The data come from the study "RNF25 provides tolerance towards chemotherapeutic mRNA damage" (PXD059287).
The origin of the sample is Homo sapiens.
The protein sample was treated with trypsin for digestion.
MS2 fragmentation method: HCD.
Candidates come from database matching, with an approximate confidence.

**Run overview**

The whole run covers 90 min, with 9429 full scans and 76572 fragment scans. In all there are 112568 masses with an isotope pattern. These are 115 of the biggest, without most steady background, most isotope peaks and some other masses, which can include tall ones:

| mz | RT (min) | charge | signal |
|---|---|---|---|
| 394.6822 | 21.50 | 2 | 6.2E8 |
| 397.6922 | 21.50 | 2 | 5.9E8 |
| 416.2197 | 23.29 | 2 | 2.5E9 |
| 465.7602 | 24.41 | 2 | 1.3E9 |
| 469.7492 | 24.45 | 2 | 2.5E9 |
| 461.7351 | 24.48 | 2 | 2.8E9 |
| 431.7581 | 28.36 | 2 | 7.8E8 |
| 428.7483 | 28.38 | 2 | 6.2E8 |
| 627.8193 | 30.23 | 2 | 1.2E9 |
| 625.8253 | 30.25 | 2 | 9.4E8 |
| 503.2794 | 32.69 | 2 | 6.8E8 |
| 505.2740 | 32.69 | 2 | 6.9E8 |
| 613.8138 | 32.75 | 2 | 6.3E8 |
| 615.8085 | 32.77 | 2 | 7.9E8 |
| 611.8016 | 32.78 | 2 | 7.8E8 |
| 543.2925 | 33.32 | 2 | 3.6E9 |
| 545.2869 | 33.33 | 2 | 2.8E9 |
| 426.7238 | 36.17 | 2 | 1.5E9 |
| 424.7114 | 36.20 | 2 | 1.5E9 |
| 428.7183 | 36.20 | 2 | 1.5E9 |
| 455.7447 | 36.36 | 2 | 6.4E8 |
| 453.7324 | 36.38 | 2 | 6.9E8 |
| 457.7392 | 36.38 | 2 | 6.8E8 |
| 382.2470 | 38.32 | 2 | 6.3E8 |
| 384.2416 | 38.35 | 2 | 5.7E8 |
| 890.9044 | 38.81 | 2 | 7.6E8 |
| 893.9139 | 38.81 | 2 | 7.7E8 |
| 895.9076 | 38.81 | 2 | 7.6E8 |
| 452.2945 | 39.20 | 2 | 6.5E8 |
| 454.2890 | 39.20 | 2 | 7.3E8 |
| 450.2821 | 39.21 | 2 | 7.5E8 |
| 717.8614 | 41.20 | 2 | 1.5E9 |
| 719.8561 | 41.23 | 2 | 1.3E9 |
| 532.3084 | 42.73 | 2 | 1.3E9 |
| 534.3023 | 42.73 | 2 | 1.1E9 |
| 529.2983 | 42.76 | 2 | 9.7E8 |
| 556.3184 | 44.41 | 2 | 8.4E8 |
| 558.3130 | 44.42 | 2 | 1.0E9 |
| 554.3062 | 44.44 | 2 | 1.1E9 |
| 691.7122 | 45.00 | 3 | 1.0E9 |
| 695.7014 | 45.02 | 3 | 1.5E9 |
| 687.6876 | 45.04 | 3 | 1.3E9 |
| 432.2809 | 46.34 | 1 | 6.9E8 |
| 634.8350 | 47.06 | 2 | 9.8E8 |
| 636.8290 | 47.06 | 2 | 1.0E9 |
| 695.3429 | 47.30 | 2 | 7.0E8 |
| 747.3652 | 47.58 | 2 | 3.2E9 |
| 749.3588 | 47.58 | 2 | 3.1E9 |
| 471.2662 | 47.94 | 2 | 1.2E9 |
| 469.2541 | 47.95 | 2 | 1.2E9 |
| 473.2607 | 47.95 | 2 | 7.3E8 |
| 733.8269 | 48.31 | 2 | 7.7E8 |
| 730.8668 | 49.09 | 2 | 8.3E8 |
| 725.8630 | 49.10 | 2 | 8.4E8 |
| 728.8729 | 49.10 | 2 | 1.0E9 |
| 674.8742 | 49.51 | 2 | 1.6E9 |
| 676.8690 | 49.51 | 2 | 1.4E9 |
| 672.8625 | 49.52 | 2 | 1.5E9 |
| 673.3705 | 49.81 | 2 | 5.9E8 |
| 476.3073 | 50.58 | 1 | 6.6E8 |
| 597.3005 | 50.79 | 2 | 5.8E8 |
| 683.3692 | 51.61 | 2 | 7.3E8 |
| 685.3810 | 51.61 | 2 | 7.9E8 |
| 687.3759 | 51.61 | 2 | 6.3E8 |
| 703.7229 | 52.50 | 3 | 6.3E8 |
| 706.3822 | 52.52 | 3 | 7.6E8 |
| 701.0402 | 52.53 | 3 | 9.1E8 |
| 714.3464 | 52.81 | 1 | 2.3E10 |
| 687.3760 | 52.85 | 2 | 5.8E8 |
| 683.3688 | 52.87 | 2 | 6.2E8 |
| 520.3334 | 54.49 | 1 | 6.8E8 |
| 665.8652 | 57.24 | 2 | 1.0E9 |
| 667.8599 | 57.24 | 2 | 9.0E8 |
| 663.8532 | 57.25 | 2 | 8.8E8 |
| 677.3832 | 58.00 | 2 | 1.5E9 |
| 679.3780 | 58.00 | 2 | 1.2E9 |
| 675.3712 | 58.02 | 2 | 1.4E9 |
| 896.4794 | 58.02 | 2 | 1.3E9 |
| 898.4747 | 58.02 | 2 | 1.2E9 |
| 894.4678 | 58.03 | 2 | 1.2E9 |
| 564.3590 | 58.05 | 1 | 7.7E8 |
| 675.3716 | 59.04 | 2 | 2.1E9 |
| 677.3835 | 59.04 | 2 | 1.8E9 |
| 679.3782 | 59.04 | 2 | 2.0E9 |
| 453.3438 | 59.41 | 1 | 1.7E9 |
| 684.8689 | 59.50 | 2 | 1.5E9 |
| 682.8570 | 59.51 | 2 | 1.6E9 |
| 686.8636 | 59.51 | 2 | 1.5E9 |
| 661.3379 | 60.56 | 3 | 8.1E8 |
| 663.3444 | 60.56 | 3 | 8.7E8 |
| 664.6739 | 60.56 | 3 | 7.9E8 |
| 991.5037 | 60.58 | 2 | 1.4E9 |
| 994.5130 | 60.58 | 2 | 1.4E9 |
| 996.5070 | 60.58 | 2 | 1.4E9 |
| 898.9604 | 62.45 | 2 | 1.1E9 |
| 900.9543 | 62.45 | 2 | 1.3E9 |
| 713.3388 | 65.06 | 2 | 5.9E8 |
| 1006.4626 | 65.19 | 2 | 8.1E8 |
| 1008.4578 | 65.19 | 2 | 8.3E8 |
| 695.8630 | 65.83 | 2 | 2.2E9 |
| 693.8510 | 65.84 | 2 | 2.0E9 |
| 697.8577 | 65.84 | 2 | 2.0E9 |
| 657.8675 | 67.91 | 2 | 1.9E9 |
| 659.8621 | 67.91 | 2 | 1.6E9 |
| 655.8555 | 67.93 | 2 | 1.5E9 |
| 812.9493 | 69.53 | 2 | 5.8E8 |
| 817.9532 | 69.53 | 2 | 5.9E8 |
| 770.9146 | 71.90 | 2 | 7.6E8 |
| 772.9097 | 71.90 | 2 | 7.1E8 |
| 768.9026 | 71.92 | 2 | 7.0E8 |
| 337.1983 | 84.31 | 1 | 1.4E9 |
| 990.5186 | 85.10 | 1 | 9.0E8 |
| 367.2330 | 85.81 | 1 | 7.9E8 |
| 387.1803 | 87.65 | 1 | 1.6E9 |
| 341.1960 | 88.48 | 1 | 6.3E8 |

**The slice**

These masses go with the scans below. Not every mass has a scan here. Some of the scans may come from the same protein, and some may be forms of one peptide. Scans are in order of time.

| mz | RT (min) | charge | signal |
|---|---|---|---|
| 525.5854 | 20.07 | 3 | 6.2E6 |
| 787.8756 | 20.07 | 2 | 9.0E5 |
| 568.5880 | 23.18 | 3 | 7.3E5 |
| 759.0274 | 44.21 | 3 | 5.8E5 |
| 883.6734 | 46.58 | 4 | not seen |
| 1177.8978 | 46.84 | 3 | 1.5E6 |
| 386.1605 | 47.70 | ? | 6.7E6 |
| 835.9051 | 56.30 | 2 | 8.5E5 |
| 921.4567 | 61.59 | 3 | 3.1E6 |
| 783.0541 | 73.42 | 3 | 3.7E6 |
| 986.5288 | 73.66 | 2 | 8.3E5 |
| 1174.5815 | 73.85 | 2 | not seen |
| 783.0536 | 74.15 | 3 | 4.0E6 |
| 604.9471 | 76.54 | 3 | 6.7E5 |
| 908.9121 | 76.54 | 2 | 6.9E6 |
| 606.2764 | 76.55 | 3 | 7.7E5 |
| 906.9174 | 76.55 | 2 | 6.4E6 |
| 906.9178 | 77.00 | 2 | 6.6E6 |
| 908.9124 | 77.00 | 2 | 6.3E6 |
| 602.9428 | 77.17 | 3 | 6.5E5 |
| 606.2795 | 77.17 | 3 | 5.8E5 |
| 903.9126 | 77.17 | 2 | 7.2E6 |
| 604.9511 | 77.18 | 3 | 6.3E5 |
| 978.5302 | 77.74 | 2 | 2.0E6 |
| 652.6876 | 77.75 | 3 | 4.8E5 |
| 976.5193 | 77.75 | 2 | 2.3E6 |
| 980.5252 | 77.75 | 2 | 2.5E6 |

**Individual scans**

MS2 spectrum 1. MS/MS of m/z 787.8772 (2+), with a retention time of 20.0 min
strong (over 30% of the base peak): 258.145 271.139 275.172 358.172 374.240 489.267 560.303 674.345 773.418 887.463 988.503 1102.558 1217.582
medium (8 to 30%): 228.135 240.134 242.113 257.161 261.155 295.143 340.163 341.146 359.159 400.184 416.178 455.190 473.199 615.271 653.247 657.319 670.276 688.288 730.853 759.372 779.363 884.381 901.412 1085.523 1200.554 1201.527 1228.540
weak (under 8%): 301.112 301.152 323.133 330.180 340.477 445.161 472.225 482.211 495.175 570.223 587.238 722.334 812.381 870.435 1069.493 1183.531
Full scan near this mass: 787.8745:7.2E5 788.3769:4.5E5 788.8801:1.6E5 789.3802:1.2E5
Peptide call: DK[GG]DNTNVNADVQK (99%)
Matched peaks:
| m/z | ion |
|---|---|
| 228.135 | internal VQ |
| 257.161 | y2-H2O |
| 258.145 | y2-NH3 |
| 275.172 | y2 |
| 301.112 | internal NAD |
| 330.180 | a2 |
| 340.163 | b2-H2O |
| 341.146 | b2-NH3 |
| 358.172 | b2 |
| 374.240 | y3 |
| 400.184 | internal VNAD |
| 455.190 | b3-H2O |
| 473.199 | b3 |
| 489.267 | y4 |
| 560.303 | y5 |
| 570.223 | b4-NH3 |
| 587.238 | b4 |
| 657.319 | y6-NH3 |
| 670.276 | b5-H2O |
| 674.345 | y6 |
| 688.288 | b5 |
| 773.418 | y7 |
| 779.363 | precursor-NH3++ |
| 870.435 | y8-NH3 |
| 884.381 | b7-NH3 |
| 887.463 | y8 |
| 901.412 | b7 |
| 988.503 | y9 |
| 1085.523 | y10-NH3 |
| 1102.558 | y10 |
| 1200.554 | y11-NH3 |
| 1201.527 | b10 |
| 1217.582 | y11 |

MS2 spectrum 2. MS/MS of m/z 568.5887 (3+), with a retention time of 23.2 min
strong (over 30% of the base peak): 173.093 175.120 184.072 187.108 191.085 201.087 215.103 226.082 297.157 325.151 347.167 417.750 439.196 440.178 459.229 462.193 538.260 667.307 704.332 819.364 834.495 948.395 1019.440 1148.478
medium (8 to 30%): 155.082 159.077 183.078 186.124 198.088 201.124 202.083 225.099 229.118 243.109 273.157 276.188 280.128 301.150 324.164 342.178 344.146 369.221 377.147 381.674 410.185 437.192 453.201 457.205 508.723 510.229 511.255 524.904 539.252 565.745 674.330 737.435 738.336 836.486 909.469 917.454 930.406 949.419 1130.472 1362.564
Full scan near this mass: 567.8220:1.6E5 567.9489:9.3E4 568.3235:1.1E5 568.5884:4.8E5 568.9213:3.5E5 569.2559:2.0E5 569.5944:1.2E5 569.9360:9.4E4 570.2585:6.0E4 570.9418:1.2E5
Peptide call: QNVDVEAEDK[GG]DGDR (99%)
Matched peaks:
| m/z | ion |
|---|---|
| 173.093 | internal EA-CO |
| 175.120 | y1 |
| 183.078 | internal EA-H2O |
| 187.108 | internal VD-CO |
| 201.087 | internal EA |
| 201.124 | internal VE-CO |
| 215.103 | internal VD |
| 225.099 | b2-H2O |
| 226.082 | b2-NH3 |
| 229.118 | internal VE |
| 243.109 | b2 |
| 324.164 | b3-H2O |
| 325.151 | b3-NH3 |
| 342.178 | b3 |
| 344.146 | internal DVE |
| 347.167 | y3 |
| 410.185 | y6++ |
| 439.196 | b4-H2O |
| 440.178 | b4-NH3 |
| 457.205 | b4 |
| 462.193 | y4 |
| 510.229 | y8++ |
| 538.260 | b5-H2O |
| 539.252 | b5-NH3 |
| 565.745 | y9-H2O++ |
| 667.307 | b6-H2O |
| 704.332 | y5 |
| 738.336 | b7-H2O |
| 819.364 | y6 |
| 930.406 | y7-H2O |
| 948.395 | y7 |
| 1019.440 | y8 |
| 1130.472 | y9-H2O |
| 1148.478 | y9 |
| 1362.564 | y11 |

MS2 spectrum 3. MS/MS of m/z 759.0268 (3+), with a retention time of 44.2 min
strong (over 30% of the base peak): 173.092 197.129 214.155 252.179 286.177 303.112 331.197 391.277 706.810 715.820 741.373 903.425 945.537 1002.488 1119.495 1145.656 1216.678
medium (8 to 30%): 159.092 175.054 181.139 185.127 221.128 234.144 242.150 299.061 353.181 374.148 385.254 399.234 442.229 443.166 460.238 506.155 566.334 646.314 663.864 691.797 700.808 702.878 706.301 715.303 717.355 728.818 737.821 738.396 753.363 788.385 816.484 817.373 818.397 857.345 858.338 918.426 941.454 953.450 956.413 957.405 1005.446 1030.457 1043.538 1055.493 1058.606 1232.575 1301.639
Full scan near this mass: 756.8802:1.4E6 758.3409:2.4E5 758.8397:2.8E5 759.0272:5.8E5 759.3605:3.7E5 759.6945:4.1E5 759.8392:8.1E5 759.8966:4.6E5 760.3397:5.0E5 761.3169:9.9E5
Peptide call: QLQDM[Oxidation]QDVGK[GG]VDAAWEPSK (99%)
Matched peaks:
| m/z | ion |
|---|---|
| 159.092 | imm. W |
| 214.155 | a2 |
| 234.144 | y2 |
| 242.150 | b2 |
| 331.197 | y3 |
| 353.181 | b3-NH3 |
| 399.234 | internal VGK[GG] |
| 442.229 | y4-H2O |
| 460.238 | y4 |
| 506.155 | internal DM[Oxidation]QD |
| 646.314 | y5 |
| 717.355 | y6 |
| 753.363 | precursor-NH3+++ |
| 788.385 | y7 |
| 857.345 | b7-H2O |
| 858.338 | b7-NH3 |
| 903.425 | y8 |
| 953.450 | y16++ |
| 956.413 | b8-H2O |
| 957.405 | b8-NH3 |
| 1002.488 | y9 |
| 1301.639 | y11 |

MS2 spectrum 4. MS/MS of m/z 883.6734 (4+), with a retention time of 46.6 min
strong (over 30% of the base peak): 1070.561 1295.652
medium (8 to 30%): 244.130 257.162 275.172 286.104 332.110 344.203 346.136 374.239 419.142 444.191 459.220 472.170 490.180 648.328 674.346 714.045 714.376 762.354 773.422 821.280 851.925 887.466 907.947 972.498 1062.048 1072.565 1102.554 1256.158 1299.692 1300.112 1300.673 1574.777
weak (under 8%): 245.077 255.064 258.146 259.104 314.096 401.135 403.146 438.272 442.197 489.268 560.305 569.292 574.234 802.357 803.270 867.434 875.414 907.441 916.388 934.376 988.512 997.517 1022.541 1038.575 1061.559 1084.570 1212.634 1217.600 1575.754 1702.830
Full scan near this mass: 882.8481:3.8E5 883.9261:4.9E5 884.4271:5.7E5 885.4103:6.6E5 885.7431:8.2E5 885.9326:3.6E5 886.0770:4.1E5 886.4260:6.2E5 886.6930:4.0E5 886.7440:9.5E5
Compared with scan 1, the neutral mass is about 1956.92 Da heavier. The peaks in common include scan 1's y3, y4, y5, y6, y7, y8, y9 and y10.
Peptide call: SSEDATDDISSGNIPVLQKDK[GG]DNTNVNADVQK (60%); alternatively SSEDATDDISSGNIPVLQK[GG]DKDNTNVNADVQK (40%)
Matched peaks for the first candidate:
| m/z | ion |
|---|---|
| 244.130 | internal KD |
| 245.077 | internal ED |
| 257.162 | y2-H2O |
| 258.146 | y2-NH3 |
| 259.104 | internal SGN |
| 275.172 | y2 |
| 286.104 | b3-H2O |
| 332.110 | internal SED |
| 346.136 | internal SSGN |
| 374.239 | y3 |
| 401.135 | b4-H2O |
| 403.146 | internal SEDA |
| 419.142 | b4 |
| 438.272 | internal PVLQ |
| 472.170 | b5-H2O |
| 489.268 | y4 |
| 490.180 | b5 |
| 560.305 | y5 |
| 674.346 | y6 |
| 714.045 | y18+++ |
| 714.376 | y18+++ isotope |
| 773.422 | y7 |
| 803.270 | b8-H2O |
| 821.280 | b8 |
| 851.925 | y14++ |
| 887.466 | y8 |
| 907.441 | y15-NH3++ |
| 907.947 | y15-NH3++ isotope |
| 934.376 | b9 |
| 972.498 | y16++ |
| 988.512 | y9 |
| 1061.559 | y18-H2O++ |
| 1062.048 | y18-NH3++ |
| 1070.561 | y18++ |
| 1102.554 | y10 |
| 1212.634 | y21++ |
| 1256.158 | y22++ |
| 1702.830 | y14 |

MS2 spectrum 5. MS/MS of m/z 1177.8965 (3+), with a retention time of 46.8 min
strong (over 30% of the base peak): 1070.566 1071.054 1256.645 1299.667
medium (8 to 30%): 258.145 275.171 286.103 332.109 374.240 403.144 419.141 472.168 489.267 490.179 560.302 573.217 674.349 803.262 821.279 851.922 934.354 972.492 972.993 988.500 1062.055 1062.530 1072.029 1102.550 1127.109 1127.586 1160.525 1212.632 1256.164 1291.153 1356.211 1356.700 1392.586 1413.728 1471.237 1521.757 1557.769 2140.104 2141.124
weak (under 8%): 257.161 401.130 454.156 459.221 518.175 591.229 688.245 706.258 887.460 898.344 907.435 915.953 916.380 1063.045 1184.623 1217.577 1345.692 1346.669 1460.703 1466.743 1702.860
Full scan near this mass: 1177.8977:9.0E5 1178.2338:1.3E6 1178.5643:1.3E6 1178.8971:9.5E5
Relative to scan 1, the neutral mass is about 1956.93 Da heavier. Shared peaks include that scan's y3, y4, y5, y6, y8, y9, y10 and y11.
Peptide call: SSEDATDDISSGNIPVLQK[GG]DKDNTNVNADVQK (99%)
Matched peaks:
| m/z | ion |
|---|---|
| 257.161 | y2-H2O |
| 258.145 | y2-NH3 |
| 275.171 | y2 |
| 286.103 | b3-H2O |
| 332.109 | internal SED |
| 374.240 | y3 |
| 401.130 | b4-H2O |
| 403.144 | internal SEDA |
| 419.141 | b4 |
| 459.221 | internal KDNT |
| 472.168 | b5-H2O |
| 489.267 | y4 |
| 490.179 | b5 |
| 560.302 | y5 |
| 573.217 | b6-H2O |
| 591.229 | b6 |
| 674.349 | y6 |
| 688.245 | b7-H2O |
| 706.258 | b7 |
| 803.262 | b8-H2O |
| 821.279 | b8 |
| 851.922 | y14++ |
| 887.460 | y8 |
| 907.435 | y15-NH3++ |
| 915.953 | y15++ |
| 934.354 | b9 |
| 972.492 | y16++ |
| 972.993 | y16++ isotope |
| 988.500 | y9 |
| 1062.055 | y18-NH3++ |
| 1070.566 | y18++ |
| 1102.550 | y10 |
| 1127.109 | y19++ |
| 1212.632 | y21++ |
| 1217.577 | y11 |
| 1256.164 | y22++ |
| 1291.153 | y23-NH3++ |
| 1299.667 | y23++ |
| 1345.692 | y12 |
| 1356.211 | y24++ |
| 1392.586 | b14 |
| 1413.728 | y25++ |
| 1460.703 | y13 |
| 1471.237 | y26++ |
| 1521.757 | y27++ |
| 1702.860 | y14 |
| 2140.104 | y18 |
| 2141.124 | y18 isotope |

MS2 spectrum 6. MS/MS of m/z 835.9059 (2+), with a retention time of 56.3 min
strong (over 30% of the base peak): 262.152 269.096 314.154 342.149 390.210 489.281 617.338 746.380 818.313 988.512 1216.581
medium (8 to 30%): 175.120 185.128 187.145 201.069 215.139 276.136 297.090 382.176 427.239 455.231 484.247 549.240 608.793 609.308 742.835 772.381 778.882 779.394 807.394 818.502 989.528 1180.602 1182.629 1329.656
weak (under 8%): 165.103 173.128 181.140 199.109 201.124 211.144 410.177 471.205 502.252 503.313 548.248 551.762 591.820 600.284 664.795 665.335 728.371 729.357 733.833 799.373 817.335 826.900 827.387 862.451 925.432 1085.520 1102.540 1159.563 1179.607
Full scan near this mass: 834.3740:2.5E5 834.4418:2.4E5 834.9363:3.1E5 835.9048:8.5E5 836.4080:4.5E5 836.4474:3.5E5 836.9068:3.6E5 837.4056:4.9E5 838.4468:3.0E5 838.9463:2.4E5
Peptide call: C[+125.0477]LIC[+125.0477]K[+114.0429]EQVQSR (90%)
Matched peaks:
| m/z | ion |
|---|---|
| 175.120 | y1 |
| 201.069 | a1 |
| 262.152 | y2 |
| 314.154 | a2 |
| 342.149 | b2 |
| 390.210 | y3 |
| 427.239 | a3 |
| 455.231 | b3 |
| 471.205 | internal C[+125.0477]K[+114.0429] |
| 489.281 | y4 |
| 600.284 | y8-NH3++ |
| 608.793 | y8++ |
| 617.338 | y5 |
| 665.335 | y9++ |
| 728.371 | y6-H2O |
| 729.357 | y6-NH3 |
| 746.380 | y6 |
| 826.900 | precursor-H2O++ |
| 827.387 | precursor-NH3++ |
| 925.432 | b5 |
| 988.512 | y7 |
| 1216.581 | y8 |
| 1329.656 | y9 |

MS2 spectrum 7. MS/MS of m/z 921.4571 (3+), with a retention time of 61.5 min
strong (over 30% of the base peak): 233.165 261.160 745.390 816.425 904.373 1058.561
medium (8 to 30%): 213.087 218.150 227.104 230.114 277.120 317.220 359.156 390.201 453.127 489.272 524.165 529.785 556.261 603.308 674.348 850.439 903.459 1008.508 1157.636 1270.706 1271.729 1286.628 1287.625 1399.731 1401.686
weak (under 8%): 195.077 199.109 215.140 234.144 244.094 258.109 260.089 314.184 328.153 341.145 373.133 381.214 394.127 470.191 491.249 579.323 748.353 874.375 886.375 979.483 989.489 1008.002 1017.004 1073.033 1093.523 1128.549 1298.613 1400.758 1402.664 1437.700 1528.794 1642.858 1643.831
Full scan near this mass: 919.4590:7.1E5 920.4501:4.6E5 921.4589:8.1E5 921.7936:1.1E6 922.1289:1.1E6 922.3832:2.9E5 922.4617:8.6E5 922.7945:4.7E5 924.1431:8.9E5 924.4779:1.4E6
Peptide call: LFETQESGDLNEELVK[GG]AAANGDVAK (99%)
Matched peaks:
| m/z | ion |
|---|---|
| 218.150 | y2 |
| 230.114 | internal TQ |
| 233.165 | a2 |
| 244.094 | internal NE |
| 258.109 | internal QE |
| 260.089 | internal SGD |
| 261.160 | b2 |
| 277.120 | internal FE |
| 314.184 | internal K[GG]A |
| 317.220 | y3 |
| 341.145 | internal ETQ-H2O |
| 359.156 | internal ETQ |
| 373.133 | internal NEE |
| 390.201 | b3 |
| 489.272 | y5 |
| 491.249 | b4 |
| 529.785 | y10++ |
| 579.323 | y11++ |
| 603.308 | y6 |
| 674.348 | y7 |
| 745.390 | y8 |
| 748.353 | b6 |
| 816.425 | y9 |
| 1008.002 | y19++ |
| 1008.508 | y19++ isotope |
| 1058.561 | y10 |
| 1128.549 | b20-H2O++ |
| 1157.636 | y11 |
| 1270.706 | y12 |
| 1399.731 | y13 |
| 1528.794 | y14 |
| 1642.858 | y15 |

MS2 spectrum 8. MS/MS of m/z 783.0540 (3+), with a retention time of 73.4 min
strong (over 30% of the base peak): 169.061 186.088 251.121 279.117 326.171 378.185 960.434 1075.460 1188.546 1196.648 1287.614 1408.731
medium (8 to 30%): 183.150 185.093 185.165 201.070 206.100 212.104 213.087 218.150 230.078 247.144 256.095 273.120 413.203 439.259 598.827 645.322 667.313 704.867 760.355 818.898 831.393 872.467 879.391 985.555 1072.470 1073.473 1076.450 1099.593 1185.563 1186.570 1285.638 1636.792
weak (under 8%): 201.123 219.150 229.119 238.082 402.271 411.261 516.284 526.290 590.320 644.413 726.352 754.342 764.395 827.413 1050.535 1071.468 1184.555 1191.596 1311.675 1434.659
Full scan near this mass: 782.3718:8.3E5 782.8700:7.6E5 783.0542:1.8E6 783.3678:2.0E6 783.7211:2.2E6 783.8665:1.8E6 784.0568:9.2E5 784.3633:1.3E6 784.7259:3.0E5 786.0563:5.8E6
Peptide call: GQSPLDLC[+125.0477]PDPNLC[+125.0477]K[+114.0429]ALAK (90%)
Matched peaks:
| m/z | ion |
|---|---|
| 169.061 | b2-NH3 |
| 186.088 | b2 |
| 201.123 | y2-NH3 |
| 218.150 | y2 |
| 256.095 | b3-NH3 |
| 273.120 | b3 |
| 326.171 | internal PLD |
| 402.271 | y4 |
| 413.203 | internal SPLD |
| 439.259 | internal PLDL |
| 590.320 | y9-NH3++ |
| 598.827 | y9++ |
| 644.413 | y5 |
| 667.313 | internal PLDLC[+125.0477] |
| 704.867 | y11++ |
| 818.898 | y12++ |
| 872.467 | y6 |
| 985.555 | y7 |
| 1099.593 | y8 |
| 1196.648 | y9 |
| 1311.675 | y10 |
| 1408.731 | y11 |
| 1636.792 | y12 |

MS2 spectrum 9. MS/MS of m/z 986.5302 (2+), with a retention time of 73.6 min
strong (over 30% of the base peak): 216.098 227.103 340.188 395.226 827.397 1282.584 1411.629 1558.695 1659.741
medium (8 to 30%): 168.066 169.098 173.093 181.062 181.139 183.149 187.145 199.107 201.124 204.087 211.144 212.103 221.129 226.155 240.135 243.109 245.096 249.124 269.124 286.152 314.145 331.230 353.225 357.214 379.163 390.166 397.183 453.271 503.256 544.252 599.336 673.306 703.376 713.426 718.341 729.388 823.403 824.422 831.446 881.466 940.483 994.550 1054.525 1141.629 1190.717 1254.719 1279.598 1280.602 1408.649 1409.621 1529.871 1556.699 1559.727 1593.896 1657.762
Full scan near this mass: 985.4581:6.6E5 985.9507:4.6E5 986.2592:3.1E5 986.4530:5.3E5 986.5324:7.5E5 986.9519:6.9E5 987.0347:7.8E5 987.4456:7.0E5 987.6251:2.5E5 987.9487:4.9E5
Peptide call: SQYPEIIFLGTGSAIPM[Oxidation]K[Label:2H(4)] (70%)
Matched peaks:
| m/z | ion |
|---|---|
| 216.098 | b2 |
| 331.230 | y3-CH4SO |
| 340.188 | internal PEI |
| 379.163 | b3 |
| 390.166 | internal YPE |
| 395.226 | y3 |
| 453.271 | internal PEII |
| 713.426 | internal PEIIFL |
| 718.341 | b6 |
| 881.466 | y9 |
| 994.550 | y10 |
| 1141.629 | y11 |
| 1190.717 | y12-CH4SO |
| 1254.719 | y12 |
| 1593.896 | y15 |

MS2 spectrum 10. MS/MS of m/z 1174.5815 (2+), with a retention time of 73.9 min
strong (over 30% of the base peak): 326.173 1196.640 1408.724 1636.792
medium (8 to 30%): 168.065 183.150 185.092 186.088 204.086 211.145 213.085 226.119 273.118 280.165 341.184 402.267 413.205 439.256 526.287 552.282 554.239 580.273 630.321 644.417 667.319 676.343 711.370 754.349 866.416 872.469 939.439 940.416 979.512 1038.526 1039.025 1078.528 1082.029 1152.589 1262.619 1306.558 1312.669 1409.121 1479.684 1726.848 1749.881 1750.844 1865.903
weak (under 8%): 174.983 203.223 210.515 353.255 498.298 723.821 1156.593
Peptide call: GQSPLDLC[+125.0477]PDPNLC[+125.0477]K[+114.0429]ALAK at M+1 (90%)
Matched peaks:
| m/z | ion |
|---|---|
| 183.150 | internal PL-CO |
| 185.092 | internal SP |
| 186.088 | b2 |
| 211.145 | internal PL |
| 273.118 | b3 |
| 326.173 | internal PLD |
| 402.267 | y4 |
| 413.205 | internal SPLD |
| 439.256 | internal PLDL |
| 580.273 | b6-H2O |
| 644.417 | y5 |
| 667.319 | internal PLDLC[+125.0477] |
| 711.370 | b7 |
| 866.416 | y13-H2O++ |
| 872.469 | y6 |
| 939.439 | b8 |
| 1196.640 | y9 |
| 1408.724 | y11 |
| 1636.792 | y12 |
| 1749.881 | y13 |

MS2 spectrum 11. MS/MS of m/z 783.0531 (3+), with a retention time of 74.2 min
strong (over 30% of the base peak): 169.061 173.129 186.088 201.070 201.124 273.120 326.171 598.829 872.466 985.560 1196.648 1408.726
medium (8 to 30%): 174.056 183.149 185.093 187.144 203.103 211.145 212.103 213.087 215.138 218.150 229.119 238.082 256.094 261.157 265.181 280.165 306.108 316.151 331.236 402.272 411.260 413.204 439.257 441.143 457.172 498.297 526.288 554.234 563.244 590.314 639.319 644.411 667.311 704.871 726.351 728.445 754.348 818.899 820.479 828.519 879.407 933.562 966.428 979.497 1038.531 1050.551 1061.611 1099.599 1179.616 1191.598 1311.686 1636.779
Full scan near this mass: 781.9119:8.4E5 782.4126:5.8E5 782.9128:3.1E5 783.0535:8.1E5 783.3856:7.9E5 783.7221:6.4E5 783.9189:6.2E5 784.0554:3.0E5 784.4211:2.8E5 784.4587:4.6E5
Same precursor as scan 8. Shared peaks include scan 8's y8, y9, y9++, y10, y11, y11++, y12 and y12++.
Peptide call: GQSPLDLC[+125.0477]PDPNLC[+125.0477]K[+114.0429]ALAK (90%)
Matched peaks:
| m/z | ion |
|---|---|
| 169.061 | b2-NH3 |
| 183.149 | internal PL-CO |
| 185.093 | internal SP |
| 186.088 | b2 |
| 201.124 | y2-NH3 |
| 211.145 | internal PL |
| 212.103 | internal PN |
| 213.087 | internal PD |
| 218.150 | y2 |
| 229.119 | internal LD |
| 256.094 | b3-NH3 |
| 273.120 | b3 |
| 326.171 | internal PLD |
| 331.236 | y3 |
| 402.272 | y4 |
| 413.204 | internal SPLD |
| 439.257 | internal PLDL |
| 441.143 | internal C[+125.0477]PD |
| 554.234 | internal DLC[+125.0477]P |
| 590.314 | y9-NH3++ |
| 598.829 | y9++ |
| 644.411 | y5 |
| 667.311 | internal PLDLC[+125.0477] |
| 704.871 | y11++ |
| 818.899 | y12++ |
| 872.466 | y6 |
| 985.560 | y7 |
| 1099.599 | y8 |
| 1179.616 | y9-NH3 |
| 1196.648 | y9 |
| 1311.686 | y10 |
| 1408.726 | y11 |
| 1636.779 | y12 |

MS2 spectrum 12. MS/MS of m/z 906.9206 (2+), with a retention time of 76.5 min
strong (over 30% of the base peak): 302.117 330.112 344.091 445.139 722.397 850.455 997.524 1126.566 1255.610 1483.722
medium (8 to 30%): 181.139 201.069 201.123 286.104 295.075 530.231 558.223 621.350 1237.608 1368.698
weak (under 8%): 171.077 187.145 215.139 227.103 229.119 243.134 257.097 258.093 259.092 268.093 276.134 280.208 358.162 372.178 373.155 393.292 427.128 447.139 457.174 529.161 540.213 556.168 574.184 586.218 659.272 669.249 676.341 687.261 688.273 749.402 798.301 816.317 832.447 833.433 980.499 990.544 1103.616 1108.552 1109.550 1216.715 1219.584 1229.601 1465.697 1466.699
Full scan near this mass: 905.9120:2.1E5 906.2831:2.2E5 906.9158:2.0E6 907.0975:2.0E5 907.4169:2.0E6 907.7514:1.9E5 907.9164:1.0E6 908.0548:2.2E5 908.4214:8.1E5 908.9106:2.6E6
Peptide call: TC[+125.0477]DLEEFQTC[+125.0477]LVR[+6.0201] (90%)
Matched peaks:
| m/z | ion |
|---|---|
| 181.139 | y1 |
| 201.123 | internal DL-CO |
| 215.139 | internal LE-CO |
| 229.119 | internal DL |
| 243.134 | internal LE |
| 259.092 | internal EE |
| 276.134 | internal FQ |
| 280.208 | y2 |
| 302.117 | a2 |
| 330.112 | b2 |
| 344.091 | internal C[+125.0477]D |
| 358.162 | internal DLE |
| 372.178 | internal LEE |
| 393.292 | y3 |
| 427.128 | b3-H2O |
| 445.139 | b3 |
| 457.174 | internal C[+125.0477]DL |
| 530.231 | a4 |
| 540.213 | b4-H2O |
| 558.223 | b4 |
| 586.218 | internal C[+125.0477]DLE |
| 621.350 | y4 |
| 659.272 | a5 |
| 669.249 | b5-H2O |
| 676.341 | y10-NH3++ |
| 687.261 | b5 |
| 722.397 | y5 |
| 798.301 | b6-H2O |
| 832.447 | y6-H2O |
| 833.433 | y6-NH3 |
| 850.455 | y6 |
| 980.499 | y7-NH3 |
| 997.524 | y7 |
| 1108.552 | y8-H2O |
| 1109.550 | y8-NH3 |
| 1126.566 | y8 |
| 1237.608 | y9-H2O |
| 1255.610 | y9 |
| 1368.698 | y10 |
| 1466.699 | y11-NH3 |
| 1483.722 | y11 |

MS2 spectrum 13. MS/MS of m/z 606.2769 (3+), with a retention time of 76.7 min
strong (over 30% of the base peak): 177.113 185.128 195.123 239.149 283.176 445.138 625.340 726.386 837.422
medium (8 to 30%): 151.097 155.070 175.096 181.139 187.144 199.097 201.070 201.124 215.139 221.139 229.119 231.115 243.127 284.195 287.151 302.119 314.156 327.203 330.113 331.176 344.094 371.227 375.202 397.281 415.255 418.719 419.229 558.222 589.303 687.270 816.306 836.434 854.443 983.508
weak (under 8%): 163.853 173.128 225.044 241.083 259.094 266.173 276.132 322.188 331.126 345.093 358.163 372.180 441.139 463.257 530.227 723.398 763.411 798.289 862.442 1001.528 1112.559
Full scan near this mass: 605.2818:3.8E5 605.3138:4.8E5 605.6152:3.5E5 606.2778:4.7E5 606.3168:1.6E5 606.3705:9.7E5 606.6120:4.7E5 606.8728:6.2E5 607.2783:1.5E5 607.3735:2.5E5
Relative to scan 12, the neutral mass is about 3.98 Da heavier. Shared peaks include scan 12's b2, b3, b4 and b5. Shifted by that mass: scan 12's y1 to 185.128, y2 to 284.195, y3 to 397.281, y4 to 625.340, y5 to 726.386.
Peptide call: TC[+125.0477]DLEEFQTC[+125.0477]LVR[+10.0083] (90%)
Matched peaks:
| m/z | ion |
|---|---|
| 185.128 | y1 |
| 284.195 | y2 |
| 302.119 | a2 |
| 330.113 | b2 |
| 358.163 | internal DLE |
| 372.180 | internal LEE |
| 397.281 | y3 |
| 418.719 | y6-H2O++ |
| 445.138 | b3 |
| 530.227 | a4 |
| 558.222 | b4 |
| 625.340 | y4 |
| 687.270 | b5 |
| 726.386 | y5 |
| 798.289 | b6-H2O |
| 816.306 | b6 |
| 836.434 | y6-H2O |
| 837.422 | y6-NH3 |
| 854.443 | y6 |
| 983.508 | y7-H2O |
| 1001.528 | y7 |
| 1112.559 | y8-H2O |

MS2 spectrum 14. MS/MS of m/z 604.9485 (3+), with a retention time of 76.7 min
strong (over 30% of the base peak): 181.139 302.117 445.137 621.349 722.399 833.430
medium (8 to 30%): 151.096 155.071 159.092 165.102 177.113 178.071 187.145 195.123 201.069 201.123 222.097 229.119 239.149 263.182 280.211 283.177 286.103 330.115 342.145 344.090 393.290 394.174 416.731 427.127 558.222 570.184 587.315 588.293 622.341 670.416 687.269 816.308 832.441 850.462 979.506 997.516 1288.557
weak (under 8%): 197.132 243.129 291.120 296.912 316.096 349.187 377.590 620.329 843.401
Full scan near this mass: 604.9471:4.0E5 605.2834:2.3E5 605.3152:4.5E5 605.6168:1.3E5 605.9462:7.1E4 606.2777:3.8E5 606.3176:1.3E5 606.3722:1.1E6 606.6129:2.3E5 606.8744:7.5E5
Same neutral mass as scan 12, in a different charge state and at about the same time. The peaks in common include scan 12's b5, y1, y2, y3, y4, y5, y6 and y7.
Peptide call: TC[+125.0477]DLEEFQTC[+125.0477]LVR[+6.0201] (90%)
Matched peaks:
| m/z | ion |
|---|---|
| 181.139 | y1 |
| 201.123 | internal DL-CO |
| 229.119 | internal DL |
| 263.182 | y2-NH3 |
| 280.211 | y2 |
| 302.117 | a2 |
| 316.096 | internal C[+125.0477]D-CO |
| 330.115 | b2 |
| 344.090 | internal C[+125.0477]D |
| 393.290 | y3 |
| 416.731 | y6-H2O++ |
| 427.127 | b3-H2O |
| 445.137 | b3 |
| 558.222 | b4 |
| 621.349 | y4 |
| 687.269 | b5 |
| 722.399 | y5 |
| 816.308 | b6 |
| 832.441 | y6-H2O |
| 833.430 | y6-NH3 |
| 850.462 | y6 |
| 979.506 | y7-H2O |
| 997.516 | y7 |

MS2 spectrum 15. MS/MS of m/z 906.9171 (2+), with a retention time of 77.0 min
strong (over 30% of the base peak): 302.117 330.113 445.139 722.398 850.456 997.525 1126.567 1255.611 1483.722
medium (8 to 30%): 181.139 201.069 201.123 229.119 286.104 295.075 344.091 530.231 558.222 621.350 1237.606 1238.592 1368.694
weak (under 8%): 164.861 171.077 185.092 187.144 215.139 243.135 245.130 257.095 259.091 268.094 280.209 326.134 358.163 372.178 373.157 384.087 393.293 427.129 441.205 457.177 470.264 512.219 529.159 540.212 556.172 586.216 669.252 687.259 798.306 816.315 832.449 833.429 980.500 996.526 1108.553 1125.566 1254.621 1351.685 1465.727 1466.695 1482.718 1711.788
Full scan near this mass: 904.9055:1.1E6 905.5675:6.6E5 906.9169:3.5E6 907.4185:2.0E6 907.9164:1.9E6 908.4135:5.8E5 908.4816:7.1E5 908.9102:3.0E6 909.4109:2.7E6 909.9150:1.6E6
The same neutral mass as scan 14, at another charge and at about the same time. The peaks in common include that scan's b6, y1, y2, y3, y4, y5, y6 and y7.
Peptide call: TC[+125.0477]DLEEFQTC[+125.0477]LVR[+6.0201] (90%)
Matched peaks:
| m/z | ion |
|---|---|
| 181.139 | y1 |
| 201.123 | internal DL-CO |
| 215.139 | internal LE-CO |
| 229.119 | internal DL |
| 243.135 | internal LE |
| 259.091 | internal EE |
| 280.209 | y2 |
| 302.117 | a2 |
| 330.113 | b2 |
| 344.091 | internal C[+125.0477]D |
| 358.163 | internal DLE |
| 372.178 | internal LEE |
| 393.293 | y3 |
| 427.129 | b3-H2O |
| 445.139 | b3 |
| 457.177 | internal C[+125.0477]DL |
| 530.231 | a4 |
| 540.212 | b4-H2O |
| 558.222 | b4 |
| 586.216 | internal C[+125.0477]DLE |
| 621.350 | y4 |
| 669.252 | b5-H2O |
| 722.398 | y5 |
| 798.306 | b6-H2O |
| 816.315 | b6 |
| 832.449 | y6-H2O |
| 833.429 | y6-NH3 |
| 850.456 | y6 |
| 980.500 | y7-NH3 |
| 997.525 | y7 |
| 1108.553 | y8-H2O |
| 1126.567 | y8 |
| 1237.606 | y9-H2O |
| 1238.592 | y9-NH3 |
| 1255.611 | y9 |
| 1368.694 | y10 |
| 1466.695 | y11-NH3 |
| 1483.722 | y11 |
| 1711.788 | y12 |

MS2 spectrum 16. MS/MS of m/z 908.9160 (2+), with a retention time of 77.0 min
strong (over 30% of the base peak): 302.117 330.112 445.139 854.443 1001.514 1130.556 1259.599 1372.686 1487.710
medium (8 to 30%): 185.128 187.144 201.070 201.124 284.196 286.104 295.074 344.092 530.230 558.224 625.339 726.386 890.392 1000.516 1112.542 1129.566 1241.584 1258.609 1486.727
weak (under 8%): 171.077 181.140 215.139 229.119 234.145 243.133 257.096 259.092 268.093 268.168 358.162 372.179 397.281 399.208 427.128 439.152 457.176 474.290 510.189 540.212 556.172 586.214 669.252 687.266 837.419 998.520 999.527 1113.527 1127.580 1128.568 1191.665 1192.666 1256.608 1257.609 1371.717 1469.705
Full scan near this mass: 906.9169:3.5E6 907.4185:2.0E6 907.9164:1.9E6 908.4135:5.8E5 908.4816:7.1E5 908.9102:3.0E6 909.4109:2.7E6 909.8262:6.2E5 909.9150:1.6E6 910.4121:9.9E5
The same neutral mass as scan 13, in a different charge state and at about the same time. Shared peaks include scan 13's b5, y1, y2, y3, y4, y5, y6 and y7.
Peptide call: TC[+125.0477]DLEEFQTC[+125.0477]LVR[+10.0083] (90%)
Matched peaks:
| m/z | ion |
|---|---|
| 185.128 | y1 |
| 201.124 | internal DL-CO |
| 215.139 | internal LE-CO |
| 229.119 | internal DL |
| 243.133 | internal LE |
| 259.092 | internal EE |
| 284.196 | y2 |
| 302.117 | a2 |
| 330.112 | b2 |
| 344.092 | internal C[+125.0477]D |
| 358.162 | internal DLE |
| 372.179 | internal LEE |
| 397.281 | y3 |
| 427.128 | b3-H2O |
| 445.139 | b3 |
| 457.176 | internal C[+125.0477]DL |
| 530.230 | a4 |
| 540.212 | b4-H2O |
| 558.224 | b4 |
| 586.214 | internal C[+125.0477]DLE |
| 625.339 | y4 |
| 669.252 | b5-H2O |
| 687.266 | b5 |
| 726.386 | y5 |
| 837.419 | y6-NH3 |
| 854.443 | y6 |
| 1001.514 | y7 |
| 1112.542 | y8-H2O |
| 1113.527 | y8-NH3 |
| 1130.556 | y8 |
| 1241.584 | y9-H2O |
| 1259.599 | y9 |
| 1372.686 | y10 |
| 1469.705 | y11-H2O |
| 1487.710 | y11 |

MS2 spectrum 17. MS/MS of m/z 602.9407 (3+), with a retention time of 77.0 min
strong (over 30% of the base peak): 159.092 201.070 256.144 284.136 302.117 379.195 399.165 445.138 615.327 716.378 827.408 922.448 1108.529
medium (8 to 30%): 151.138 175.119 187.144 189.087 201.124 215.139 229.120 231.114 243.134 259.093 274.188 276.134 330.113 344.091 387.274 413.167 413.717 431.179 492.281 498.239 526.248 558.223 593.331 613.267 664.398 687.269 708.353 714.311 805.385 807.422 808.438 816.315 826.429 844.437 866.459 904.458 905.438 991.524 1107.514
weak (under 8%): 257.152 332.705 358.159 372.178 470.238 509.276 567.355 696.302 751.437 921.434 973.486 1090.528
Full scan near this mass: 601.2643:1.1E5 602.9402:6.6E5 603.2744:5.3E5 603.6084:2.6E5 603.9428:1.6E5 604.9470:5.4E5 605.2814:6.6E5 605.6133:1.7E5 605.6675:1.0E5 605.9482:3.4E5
Relative to scan 15, the neutral mass is about 6.02 Da lighter. Shared peaks include that scan's b2, b3, b4 and b6. Shifted by that mass: that scan's y1 to 175.119, y2 to 274.188, y3 to 387.274, y4 to 615.327, y5 to 716.378.
Peptide call: TC[+125.0477]DLEEFQTC[+125.0477]LVR (90%)
Matched peaks:
| m/z | ion |
|---|---|
| 175.119 | y1 |
| 274.188 | y2 |
| 302.117 | a2 |
| 330.113 | b2 |
| 358.159 | internal DLE |
| 372.178 | internal LEE |
| 387.274 | y3 |
| 413.717 | y6-H2O++ |
| 445.138 | b3 |
| 558.223 | b4 |
| 615.327 | y4 |
| 687.269 | b5 |
| 716.378 | y5 |
| 816.315 | b6 |
| 826.429 | y6-H2O |
| 827.408 | y6-NH3 |
| 844.437 | y6 |
| 973.486 | y7-H2O |

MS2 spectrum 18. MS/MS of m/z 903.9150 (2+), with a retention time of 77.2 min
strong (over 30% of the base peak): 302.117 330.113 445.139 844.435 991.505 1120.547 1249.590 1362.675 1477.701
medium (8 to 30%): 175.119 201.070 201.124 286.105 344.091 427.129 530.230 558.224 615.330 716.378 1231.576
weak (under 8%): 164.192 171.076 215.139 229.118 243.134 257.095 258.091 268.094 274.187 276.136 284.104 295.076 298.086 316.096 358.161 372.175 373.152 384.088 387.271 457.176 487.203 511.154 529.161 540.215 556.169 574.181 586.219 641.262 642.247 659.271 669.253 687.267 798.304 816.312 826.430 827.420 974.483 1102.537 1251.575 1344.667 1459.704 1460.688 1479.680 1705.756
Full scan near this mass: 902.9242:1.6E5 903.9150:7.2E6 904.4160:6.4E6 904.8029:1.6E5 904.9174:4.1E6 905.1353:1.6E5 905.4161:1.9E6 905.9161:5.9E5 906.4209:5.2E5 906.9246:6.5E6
The same neutral mass as scan 17, in a different charge state and at about the same time. The peaks in common include scan 17's b5, b6, y1, y2, y3, y4, y5 and y6.
Peptide call: TC[+125.0477]DLEEFQTC[+125.0477]LVR (90%)
Matched peaks:
| m/z | ion |
|---|---|
| 175.119 | y1 |
| 201.124 | internal DL-CO |
| 215.139 | internal LE-CO |
| 229.118 | internal DL |
| 243.134 | internal LE |
| 274.187 | y2 |
| 276.136 | internal FQ |
| 302.117 | a2 |
| 316.096 | internal C[+125.0477]D-CO |
| 330.113 | b2 |
| 344.091 | internal C[+125.0477]D |
| 358.161 | internal DLE |
| 372.175 | internal LEE |
| 387.271 | y3 |
| 427.129 | b3-H2O |
| 445.139 | b3 |
| 457.176 | internal C[+125.0477]DL |
| 487.203 | internal DLEE |
| 530.230 | a4 |
| 540.215 | b4-H2O |
| 558.224 | b4 |
| 586.219 | internal C[+125.0477]DLE |
| 615.330 | y4 |
| 659.271 | a5 |
| 669.253 | b5-H2O |
| 687.267 | b5 |
| 716.378 | y5 |
| 798.304 | b6-H2O |
| 816.312 | b6 |
| 826.430 | y6-H2O |
| 844.435 | y6 |
| 974.483 | y7-NH3 |
| 991.505 | y7 |
| 1102.537 | y8-H2O |
| 1120.547 | y8 |
| 1231.576 | y9-H2O |
| 1249.590 | y9 |
| 1344.667 | y10-H2O |
| 1362.675 | y10 |
| 1459.704 | y11-H2O |
| 1460.688 | y11-NH3 |
| 1477.701 | y11 |
| 1705.756 | y12 |

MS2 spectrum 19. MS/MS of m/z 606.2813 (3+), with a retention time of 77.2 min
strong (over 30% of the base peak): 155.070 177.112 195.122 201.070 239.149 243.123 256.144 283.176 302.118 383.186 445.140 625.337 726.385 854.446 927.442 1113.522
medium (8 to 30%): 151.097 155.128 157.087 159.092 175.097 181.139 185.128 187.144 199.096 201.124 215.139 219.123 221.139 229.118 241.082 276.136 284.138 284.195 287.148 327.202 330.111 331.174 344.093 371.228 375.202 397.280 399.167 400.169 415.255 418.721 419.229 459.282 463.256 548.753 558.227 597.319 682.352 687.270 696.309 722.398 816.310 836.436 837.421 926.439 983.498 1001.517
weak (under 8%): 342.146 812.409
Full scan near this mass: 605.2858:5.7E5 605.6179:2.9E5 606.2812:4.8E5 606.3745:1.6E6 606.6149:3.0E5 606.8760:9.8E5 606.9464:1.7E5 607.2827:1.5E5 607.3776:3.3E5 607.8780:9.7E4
The same neutral mass as scan 16, at another charge and at about the same time. The peaks in common include scan 16's b5, y1, y2, y3, y4, y5, y6 and y7.
Peptide call: TC[+125.0477]DLEEFQTC[+125.0477]LVR[+10.0083] (90%)
Matched peaks:
| m/z | ion |
|---|---|
| 185.128 | y1 |
| 284.195 | y2 |
| 302.118 | a2 |
| 330.111 | b2 |
| 397.280 | y3 |
| 418.721 | y6-H2O++ |
| 445.140 | b3 |
| 558.227 | b4 |
| 625.337 | y4 |
| 687.270 | b5 |
| 726.385 | y5 |
| 816.310 | b6 |
| 836.436 | y6-H2O |
| 837.421 | y6-NH3 |
| 854.446 | y6 |
| 983.498 | y7-H2O |
| 1001.517 | y7 |
| 1113.522 | y8-NH3 |

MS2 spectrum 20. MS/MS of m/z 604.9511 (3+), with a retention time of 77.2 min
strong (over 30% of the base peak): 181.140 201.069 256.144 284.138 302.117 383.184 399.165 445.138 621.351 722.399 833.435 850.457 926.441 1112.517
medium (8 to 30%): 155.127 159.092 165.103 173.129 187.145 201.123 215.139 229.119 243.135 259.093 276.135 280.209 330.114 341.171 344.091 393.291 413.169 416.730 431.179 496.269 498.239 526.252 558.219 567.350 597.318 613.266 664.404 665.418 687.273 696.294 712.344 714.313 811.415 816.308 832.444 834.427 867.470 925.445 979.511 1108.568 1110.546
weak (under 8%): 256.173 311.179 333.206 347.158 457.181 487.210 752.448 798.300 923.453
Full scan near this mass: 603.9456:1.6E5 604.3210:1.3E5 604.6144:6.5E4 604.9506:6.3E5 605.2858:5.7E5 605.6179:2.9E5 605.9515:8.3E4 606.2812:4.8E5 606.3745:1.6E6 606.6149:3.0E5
The same neutral mass as scan 12, at another charge. Recurring here: that scan's b4, b5, y1, y2, y3, y4, y5 and y6.
Peptide call: TC[+125.0477]DLEEFQTC[+125.0477]LVR[+6.0201] (90%)
Matched peaks:
| m/z | ion |
|---|---|
| 181.140 | y1 |
| 280.209 | y2 |
| 302.117 | a2 |
| 311.179 | y4++ |
| 330.114 | b2 |
| 393.291 | y3 |
| 416.730 | y6-H2O++ |
| 445.138 | b3 |
| 558.219 | b4 |
| 621.351 | y4 |
| 687.273 | b5 |
| 722.399 | y5 |
| 798.300 | b6-H2O |
| 816.308 | b6 |
| 832.444 | y6-H2O |
| 833.435 | y6-NH3 |
| 850.457 | y6 |
| 979.511 | y7-H2O |
| 1108.568 | y8-H2O |

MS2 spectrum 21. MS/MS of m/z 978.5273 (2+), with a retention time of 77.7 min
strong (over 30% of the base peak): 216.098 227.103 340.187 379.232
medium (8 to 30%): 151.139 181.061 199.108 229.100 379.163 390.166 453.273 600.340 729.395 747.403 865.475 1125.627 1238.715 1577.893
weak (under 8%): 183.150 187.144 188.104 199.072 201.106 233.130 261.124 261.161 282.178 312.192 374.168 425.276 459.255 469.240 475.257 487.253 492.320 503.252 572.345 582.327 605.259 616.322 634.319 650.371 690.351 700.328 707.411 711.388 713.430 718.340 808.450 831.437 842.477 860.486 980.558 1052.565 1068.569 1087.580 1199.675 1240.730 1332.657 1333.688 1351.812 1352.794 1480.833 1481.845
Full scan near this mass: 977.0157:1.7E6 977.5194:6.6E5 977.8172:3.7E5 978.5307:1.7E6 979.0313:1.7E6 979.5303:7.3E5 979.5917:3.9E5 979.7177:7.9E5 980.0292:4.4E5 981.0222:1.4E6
Peptide call: SQYPEIIFLGTGSAIPMK[Label:2H(4)] (99%)
Matched peaks:
| m/z | ion |
|---|---|
| 151.139 | y1 |
| 188.104 | a2 |
| 199.072 | b2-NH3 |
| 199.108 | internal PE-CO |
| 201.106 | internal PM-CO |
| 216.098 | b2 |
| 227.103 | internal PE |
| 229.100 | internal PM |
| 233.130 | internal YP-CO |
| 261.124 | internal YP |
| 261.161 | internal IF |
| 282.178 | y2 |
| 340.187 | internal PEI |
| 379.163 | b3 |
| 379.232 | y3 |
| 390.166 | internal YPE |
| 453.273 | internal PEII |
| 492.320 | y4 |
| 503.252 | internal YPEI |
| 600.340 | internal PEIIF |
| 605.259 | b5 |
| 690.351 | a6 |
| 700.328 | b6-H2O |
| 707.411 | y7 |
| 713.430 | internal PEIIFL |
| 718.340 | b6 |
| 808.450 | y8 |
| 831.437 | b7 |
| 865.475 | y9 |
| 1125.627 | y11 |
| 1238.715 | y12 |
| 1351.812 | y13 |
| 1480.833 | y14 |
| 1481.845 | y14 isotope |
| 1577.893 | y15 |

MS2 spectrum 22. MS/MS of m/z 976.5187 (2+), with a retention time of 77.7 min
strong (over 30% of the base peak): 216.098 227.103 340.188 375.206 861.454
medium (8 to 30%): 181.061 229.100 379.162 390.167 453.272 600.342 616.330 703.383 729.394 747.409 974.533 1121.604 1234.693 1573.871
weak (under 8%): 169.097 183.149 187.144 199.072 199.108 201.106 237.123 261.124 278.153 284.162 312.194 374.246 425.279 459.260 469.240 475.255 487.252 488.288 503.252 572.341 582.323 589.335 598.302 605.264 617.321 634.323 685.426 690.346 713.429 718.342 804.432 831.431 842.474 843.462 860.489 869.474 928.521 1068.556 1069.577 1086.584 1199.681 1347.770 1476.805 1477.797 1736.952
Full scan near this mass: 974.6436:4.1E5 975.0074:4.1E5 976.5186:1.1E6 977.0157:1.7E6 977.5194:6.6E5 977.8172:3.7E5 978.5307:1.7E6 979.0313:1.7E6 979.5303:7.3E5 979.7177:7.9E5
Against scan 21, the neutral mass is about 4.02 Da lighter. Shared peaks include scan 21's b2, b3, b5, b6 and b7. Shifted by that mass: scan 21's y2 to 278.153, y3 to 375.206, y7 to 703.383, y8 to 804.432, y9 to 861.454.
Peptide call: SQYPEIIFLGTGSAIPMK (99%)
Matched peaks:
| m/z | ion |
|---|---|
| 199.072 | b2-NH3 |
| 199.108 | internal PE-CO |
| 201.106 | internal PM-CO |
| 216.098 | b2 |
| 227.103 | internal PE |
| 229.100 | internal PM |
| 261.124 | y2-NH3 |
| 278.153 | y2 |
| 340.188 | internal PEI |
| 374.246 | internal IIF |
| 375.206 | y3 |
| 379.162 | b3 |
| 390.167 | internal YPE |
| 453.272 | internal PEII |
| 488.288 | y4 |
| 503.252 | internal YPEI |
| 600.342 | internal PEIIF |
| 605.264 | b5 |
| 690.346 | a6 |
| 703.383 | y7 |
| 713.429 | internal PEIIFL |
| 718.342 | b6 |
| 804.432 | y8 |
| 831.431 | b7 |
| 861.454 | y9 |
| 974.533 | y10 |
| 1121.604 | y11 |
| 1234.693 | y12 |
| 1347.770 | y13 |
| 1476.805 | y14 |
| 1477.797 | y14 isotope |
| 1573.871 | y15 |
| 1736.952 | y16 |

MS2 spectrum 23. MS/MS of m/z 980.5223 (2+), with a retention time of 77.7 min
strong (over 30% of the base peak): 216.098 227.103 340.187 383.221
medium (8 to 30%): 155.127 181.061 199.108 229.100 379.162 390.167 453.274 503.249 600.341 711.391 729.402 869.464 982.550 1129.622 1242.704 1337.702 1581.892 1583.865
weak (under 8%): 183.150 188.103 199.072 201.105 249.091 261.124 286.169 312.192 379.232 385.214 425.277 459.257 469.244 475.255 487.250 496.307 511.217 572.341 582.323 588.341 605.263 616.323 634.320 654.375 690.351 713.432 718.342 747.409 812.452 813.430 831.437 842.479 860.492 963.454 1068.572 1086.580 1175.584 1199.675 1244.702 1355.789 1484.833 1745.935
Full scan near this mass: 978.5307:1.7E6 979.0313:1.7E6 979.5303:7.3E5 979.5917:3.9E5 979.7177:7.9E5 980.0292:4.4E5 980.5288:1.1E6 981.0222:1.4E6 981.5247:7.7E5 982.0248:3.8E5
Relative to scan 22, the neutral mass is about 8.01 Da heavier. Shared peaks include that scan's b2, b3, b5 and b6. Shifted by that mass: scan 22's y3 to 383.221, y4 to 496.307, y7 to 711.391, y8 to 812.452, y9 to 869.464.
Peptide call: SQYPEIIFLGTGSAIPMK[Label:13C(6)15N(2)] (99%)
Matched peaks:
| m/z | ion |
|---|---|
| 155.127 | y1 |
| 188.103 | a2 |
| 199.072 | b2-NH3 |
| 199.108 | internal PE-CO |
| 201.105 | internal PM-CO |
| 216.098 | b2 |
| 227.103 | internal PE |
| 229.100 | internal PM |
| 261.124 | internal YP |
| 286.169 | y2 |
| 340.187 | internal PEI |
| 379.162 | b3 |
| 383.221 | y3 |
| 390.167 | internal YPE |
| 453.274 | internal PEII |
| 496.307 | y4 |
| 503.249 | internal YPEI |
| 600.341 | internal PEIIF |
| 605.263 | b5 |
| 654.375 | y6 |
| 690.351 | a6 |
| 711.391 | y7 |
| 718.342 | b6 |
| 812.452 | y8 |
| 869.464 | y9 |
| 982.550 | y10 |
| 1129.622 | y11 |
| 1242.704 | y12 |
| 1355.789 | y13 |
| 1484.833 | y14 |
| 1581.892 | y15 |

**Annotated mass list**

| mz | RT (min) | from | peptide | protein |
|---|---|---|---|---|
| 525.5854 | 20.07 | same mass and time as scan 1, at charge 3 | DK[GG]DNTNVNADVQK | MIB1 |
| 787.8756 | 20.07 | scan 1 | DK[GG]DNTNVNADVQK | MIB1 |
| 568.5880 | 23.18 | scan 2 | QNVDVEAEDK[GG]DGDR | MIB1 |
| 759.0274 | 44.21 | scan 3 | QLQDM[Oxidation]QDVGK[GG]VDAAWEPSK | MIB1 |
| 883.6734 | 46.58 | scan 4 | SSEDATDDISSGNIPVLQKDK[GG]DNTNVNADVQK (site uncertain) | MIB1 |
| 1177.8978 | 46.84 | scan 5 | SSEDATDDISSGNIPVLQK[GG]DKDNTNVNADVQK | MIB1 |
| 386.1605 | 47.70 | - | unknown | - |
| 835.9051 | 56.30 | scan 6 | C[+125.0477]LIC[+125.0477]K[+114.0429]EQVQSR | MIB1 |
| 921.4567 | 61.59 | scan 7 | LFETQESGDLNEELVK[GG]AAANGDVAK | MIB1 |
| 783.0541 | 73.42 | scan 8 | GQSPLDLC[+125.0477]PDPNLC[+125.0477]K[+114.0429]ALAK | MIB1 |
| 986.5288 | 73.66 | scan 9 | SQYPEIIFLGTGSAIPM[Oxidation]K[Label:2H(4)] (uncertain) | ELAC2, if the peptide is right |
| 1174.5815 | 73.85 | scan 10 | GQSPLDLC[+125.0477]PDPNLC[+125.0477]K[+114.0429]ALAK at M+1 | MIB1 |
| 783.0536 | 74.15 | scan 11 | GQSPLDLC[+125.0477]PDPNLC[+125.0477]K[+114.0429]ALAK | MIB1 |
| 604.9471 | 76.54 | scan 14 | TC[+125.0477]DLEEFQTC[+125.0477]LVR[+6.0201] | ELAC2 |
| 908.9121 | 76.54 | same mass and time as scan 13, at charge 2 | TC[+125.0477]DLEEFQTC[+125.0477]LVR[+10.0083] | ELAC2 |
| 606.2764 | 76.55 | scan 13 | TC[+125.0477]DLEEFQTC[+125.0477]LVR[+10.0083] | ELAC2 |
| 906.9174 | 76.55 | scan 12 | TC[+125.0477]DLEEFQTC[+125.0477]LVR[+6.0201] | ELAC2 |
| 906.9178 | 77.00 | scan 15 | TC[+125.0477]DLEEFQTC[+125.0477]LVR[+6.0201] | ELAC2 |
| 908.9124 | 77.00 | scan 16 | TC[+125.0477]DLEEFQTC[+125.0477]LVR[+10.0083] | ELAC2 |
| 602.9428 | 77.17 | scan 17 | TC[+125.0477]DLEEFQTC[+125.0477]LVR | ELAC2 |
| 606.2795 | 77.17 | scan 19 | TC[+125.0477]DLEEFQTC[+125.0477]LVR[+10.0083] | ELAC2 |
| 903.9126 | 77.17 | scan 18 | TC[+125.0477]DLEEFQTC[+125.0477]LVR | ELAC2 |
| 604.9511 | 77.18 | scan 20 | TC[+125.0477]DLEEFQTC[+125.0477]LVR[+6.0201] | ELAC2 |
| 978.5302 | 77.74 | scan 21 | SQYPEIIFLGTGSAIPMK[Label:2H(4)] | ELAC2 |
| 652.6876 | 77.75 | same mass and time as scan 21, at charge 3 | SQYPEIIFLGTGSAIPMK[Label:2H(4)] | ELAC2 |
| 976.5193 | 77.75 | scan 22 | SQYPEIIFLGTGSAIPMK | ELAC2 |
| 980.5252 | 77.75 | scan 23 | SQYPEIIFLGTGSAIPMK[Label:13C(6)15N(2)] | ELAC2 |

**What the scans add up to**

- Scans 1, 2, 3, 4, 5, 6, 7, 8, 10 and 11: 7 peptides of E3 ubiquitin-protein ligase MIB1 (MIB1, Q86YT6). These scans cover residues 422-446, 486-499, 717-735, 773-791, 850-860 and 918-949 of its 1006 residues.
- Scans 12, 13, 14, 15, 16, 17, 18, 19, 20, 21, 22 and 23: 2 peptides of Zinc phosphodiesterase ELAC protein 2 (ELAC2, Q9BQ52). These scans cover residues 478-495 and 631-643 of its 826 residues. Scan 9 may belong here too.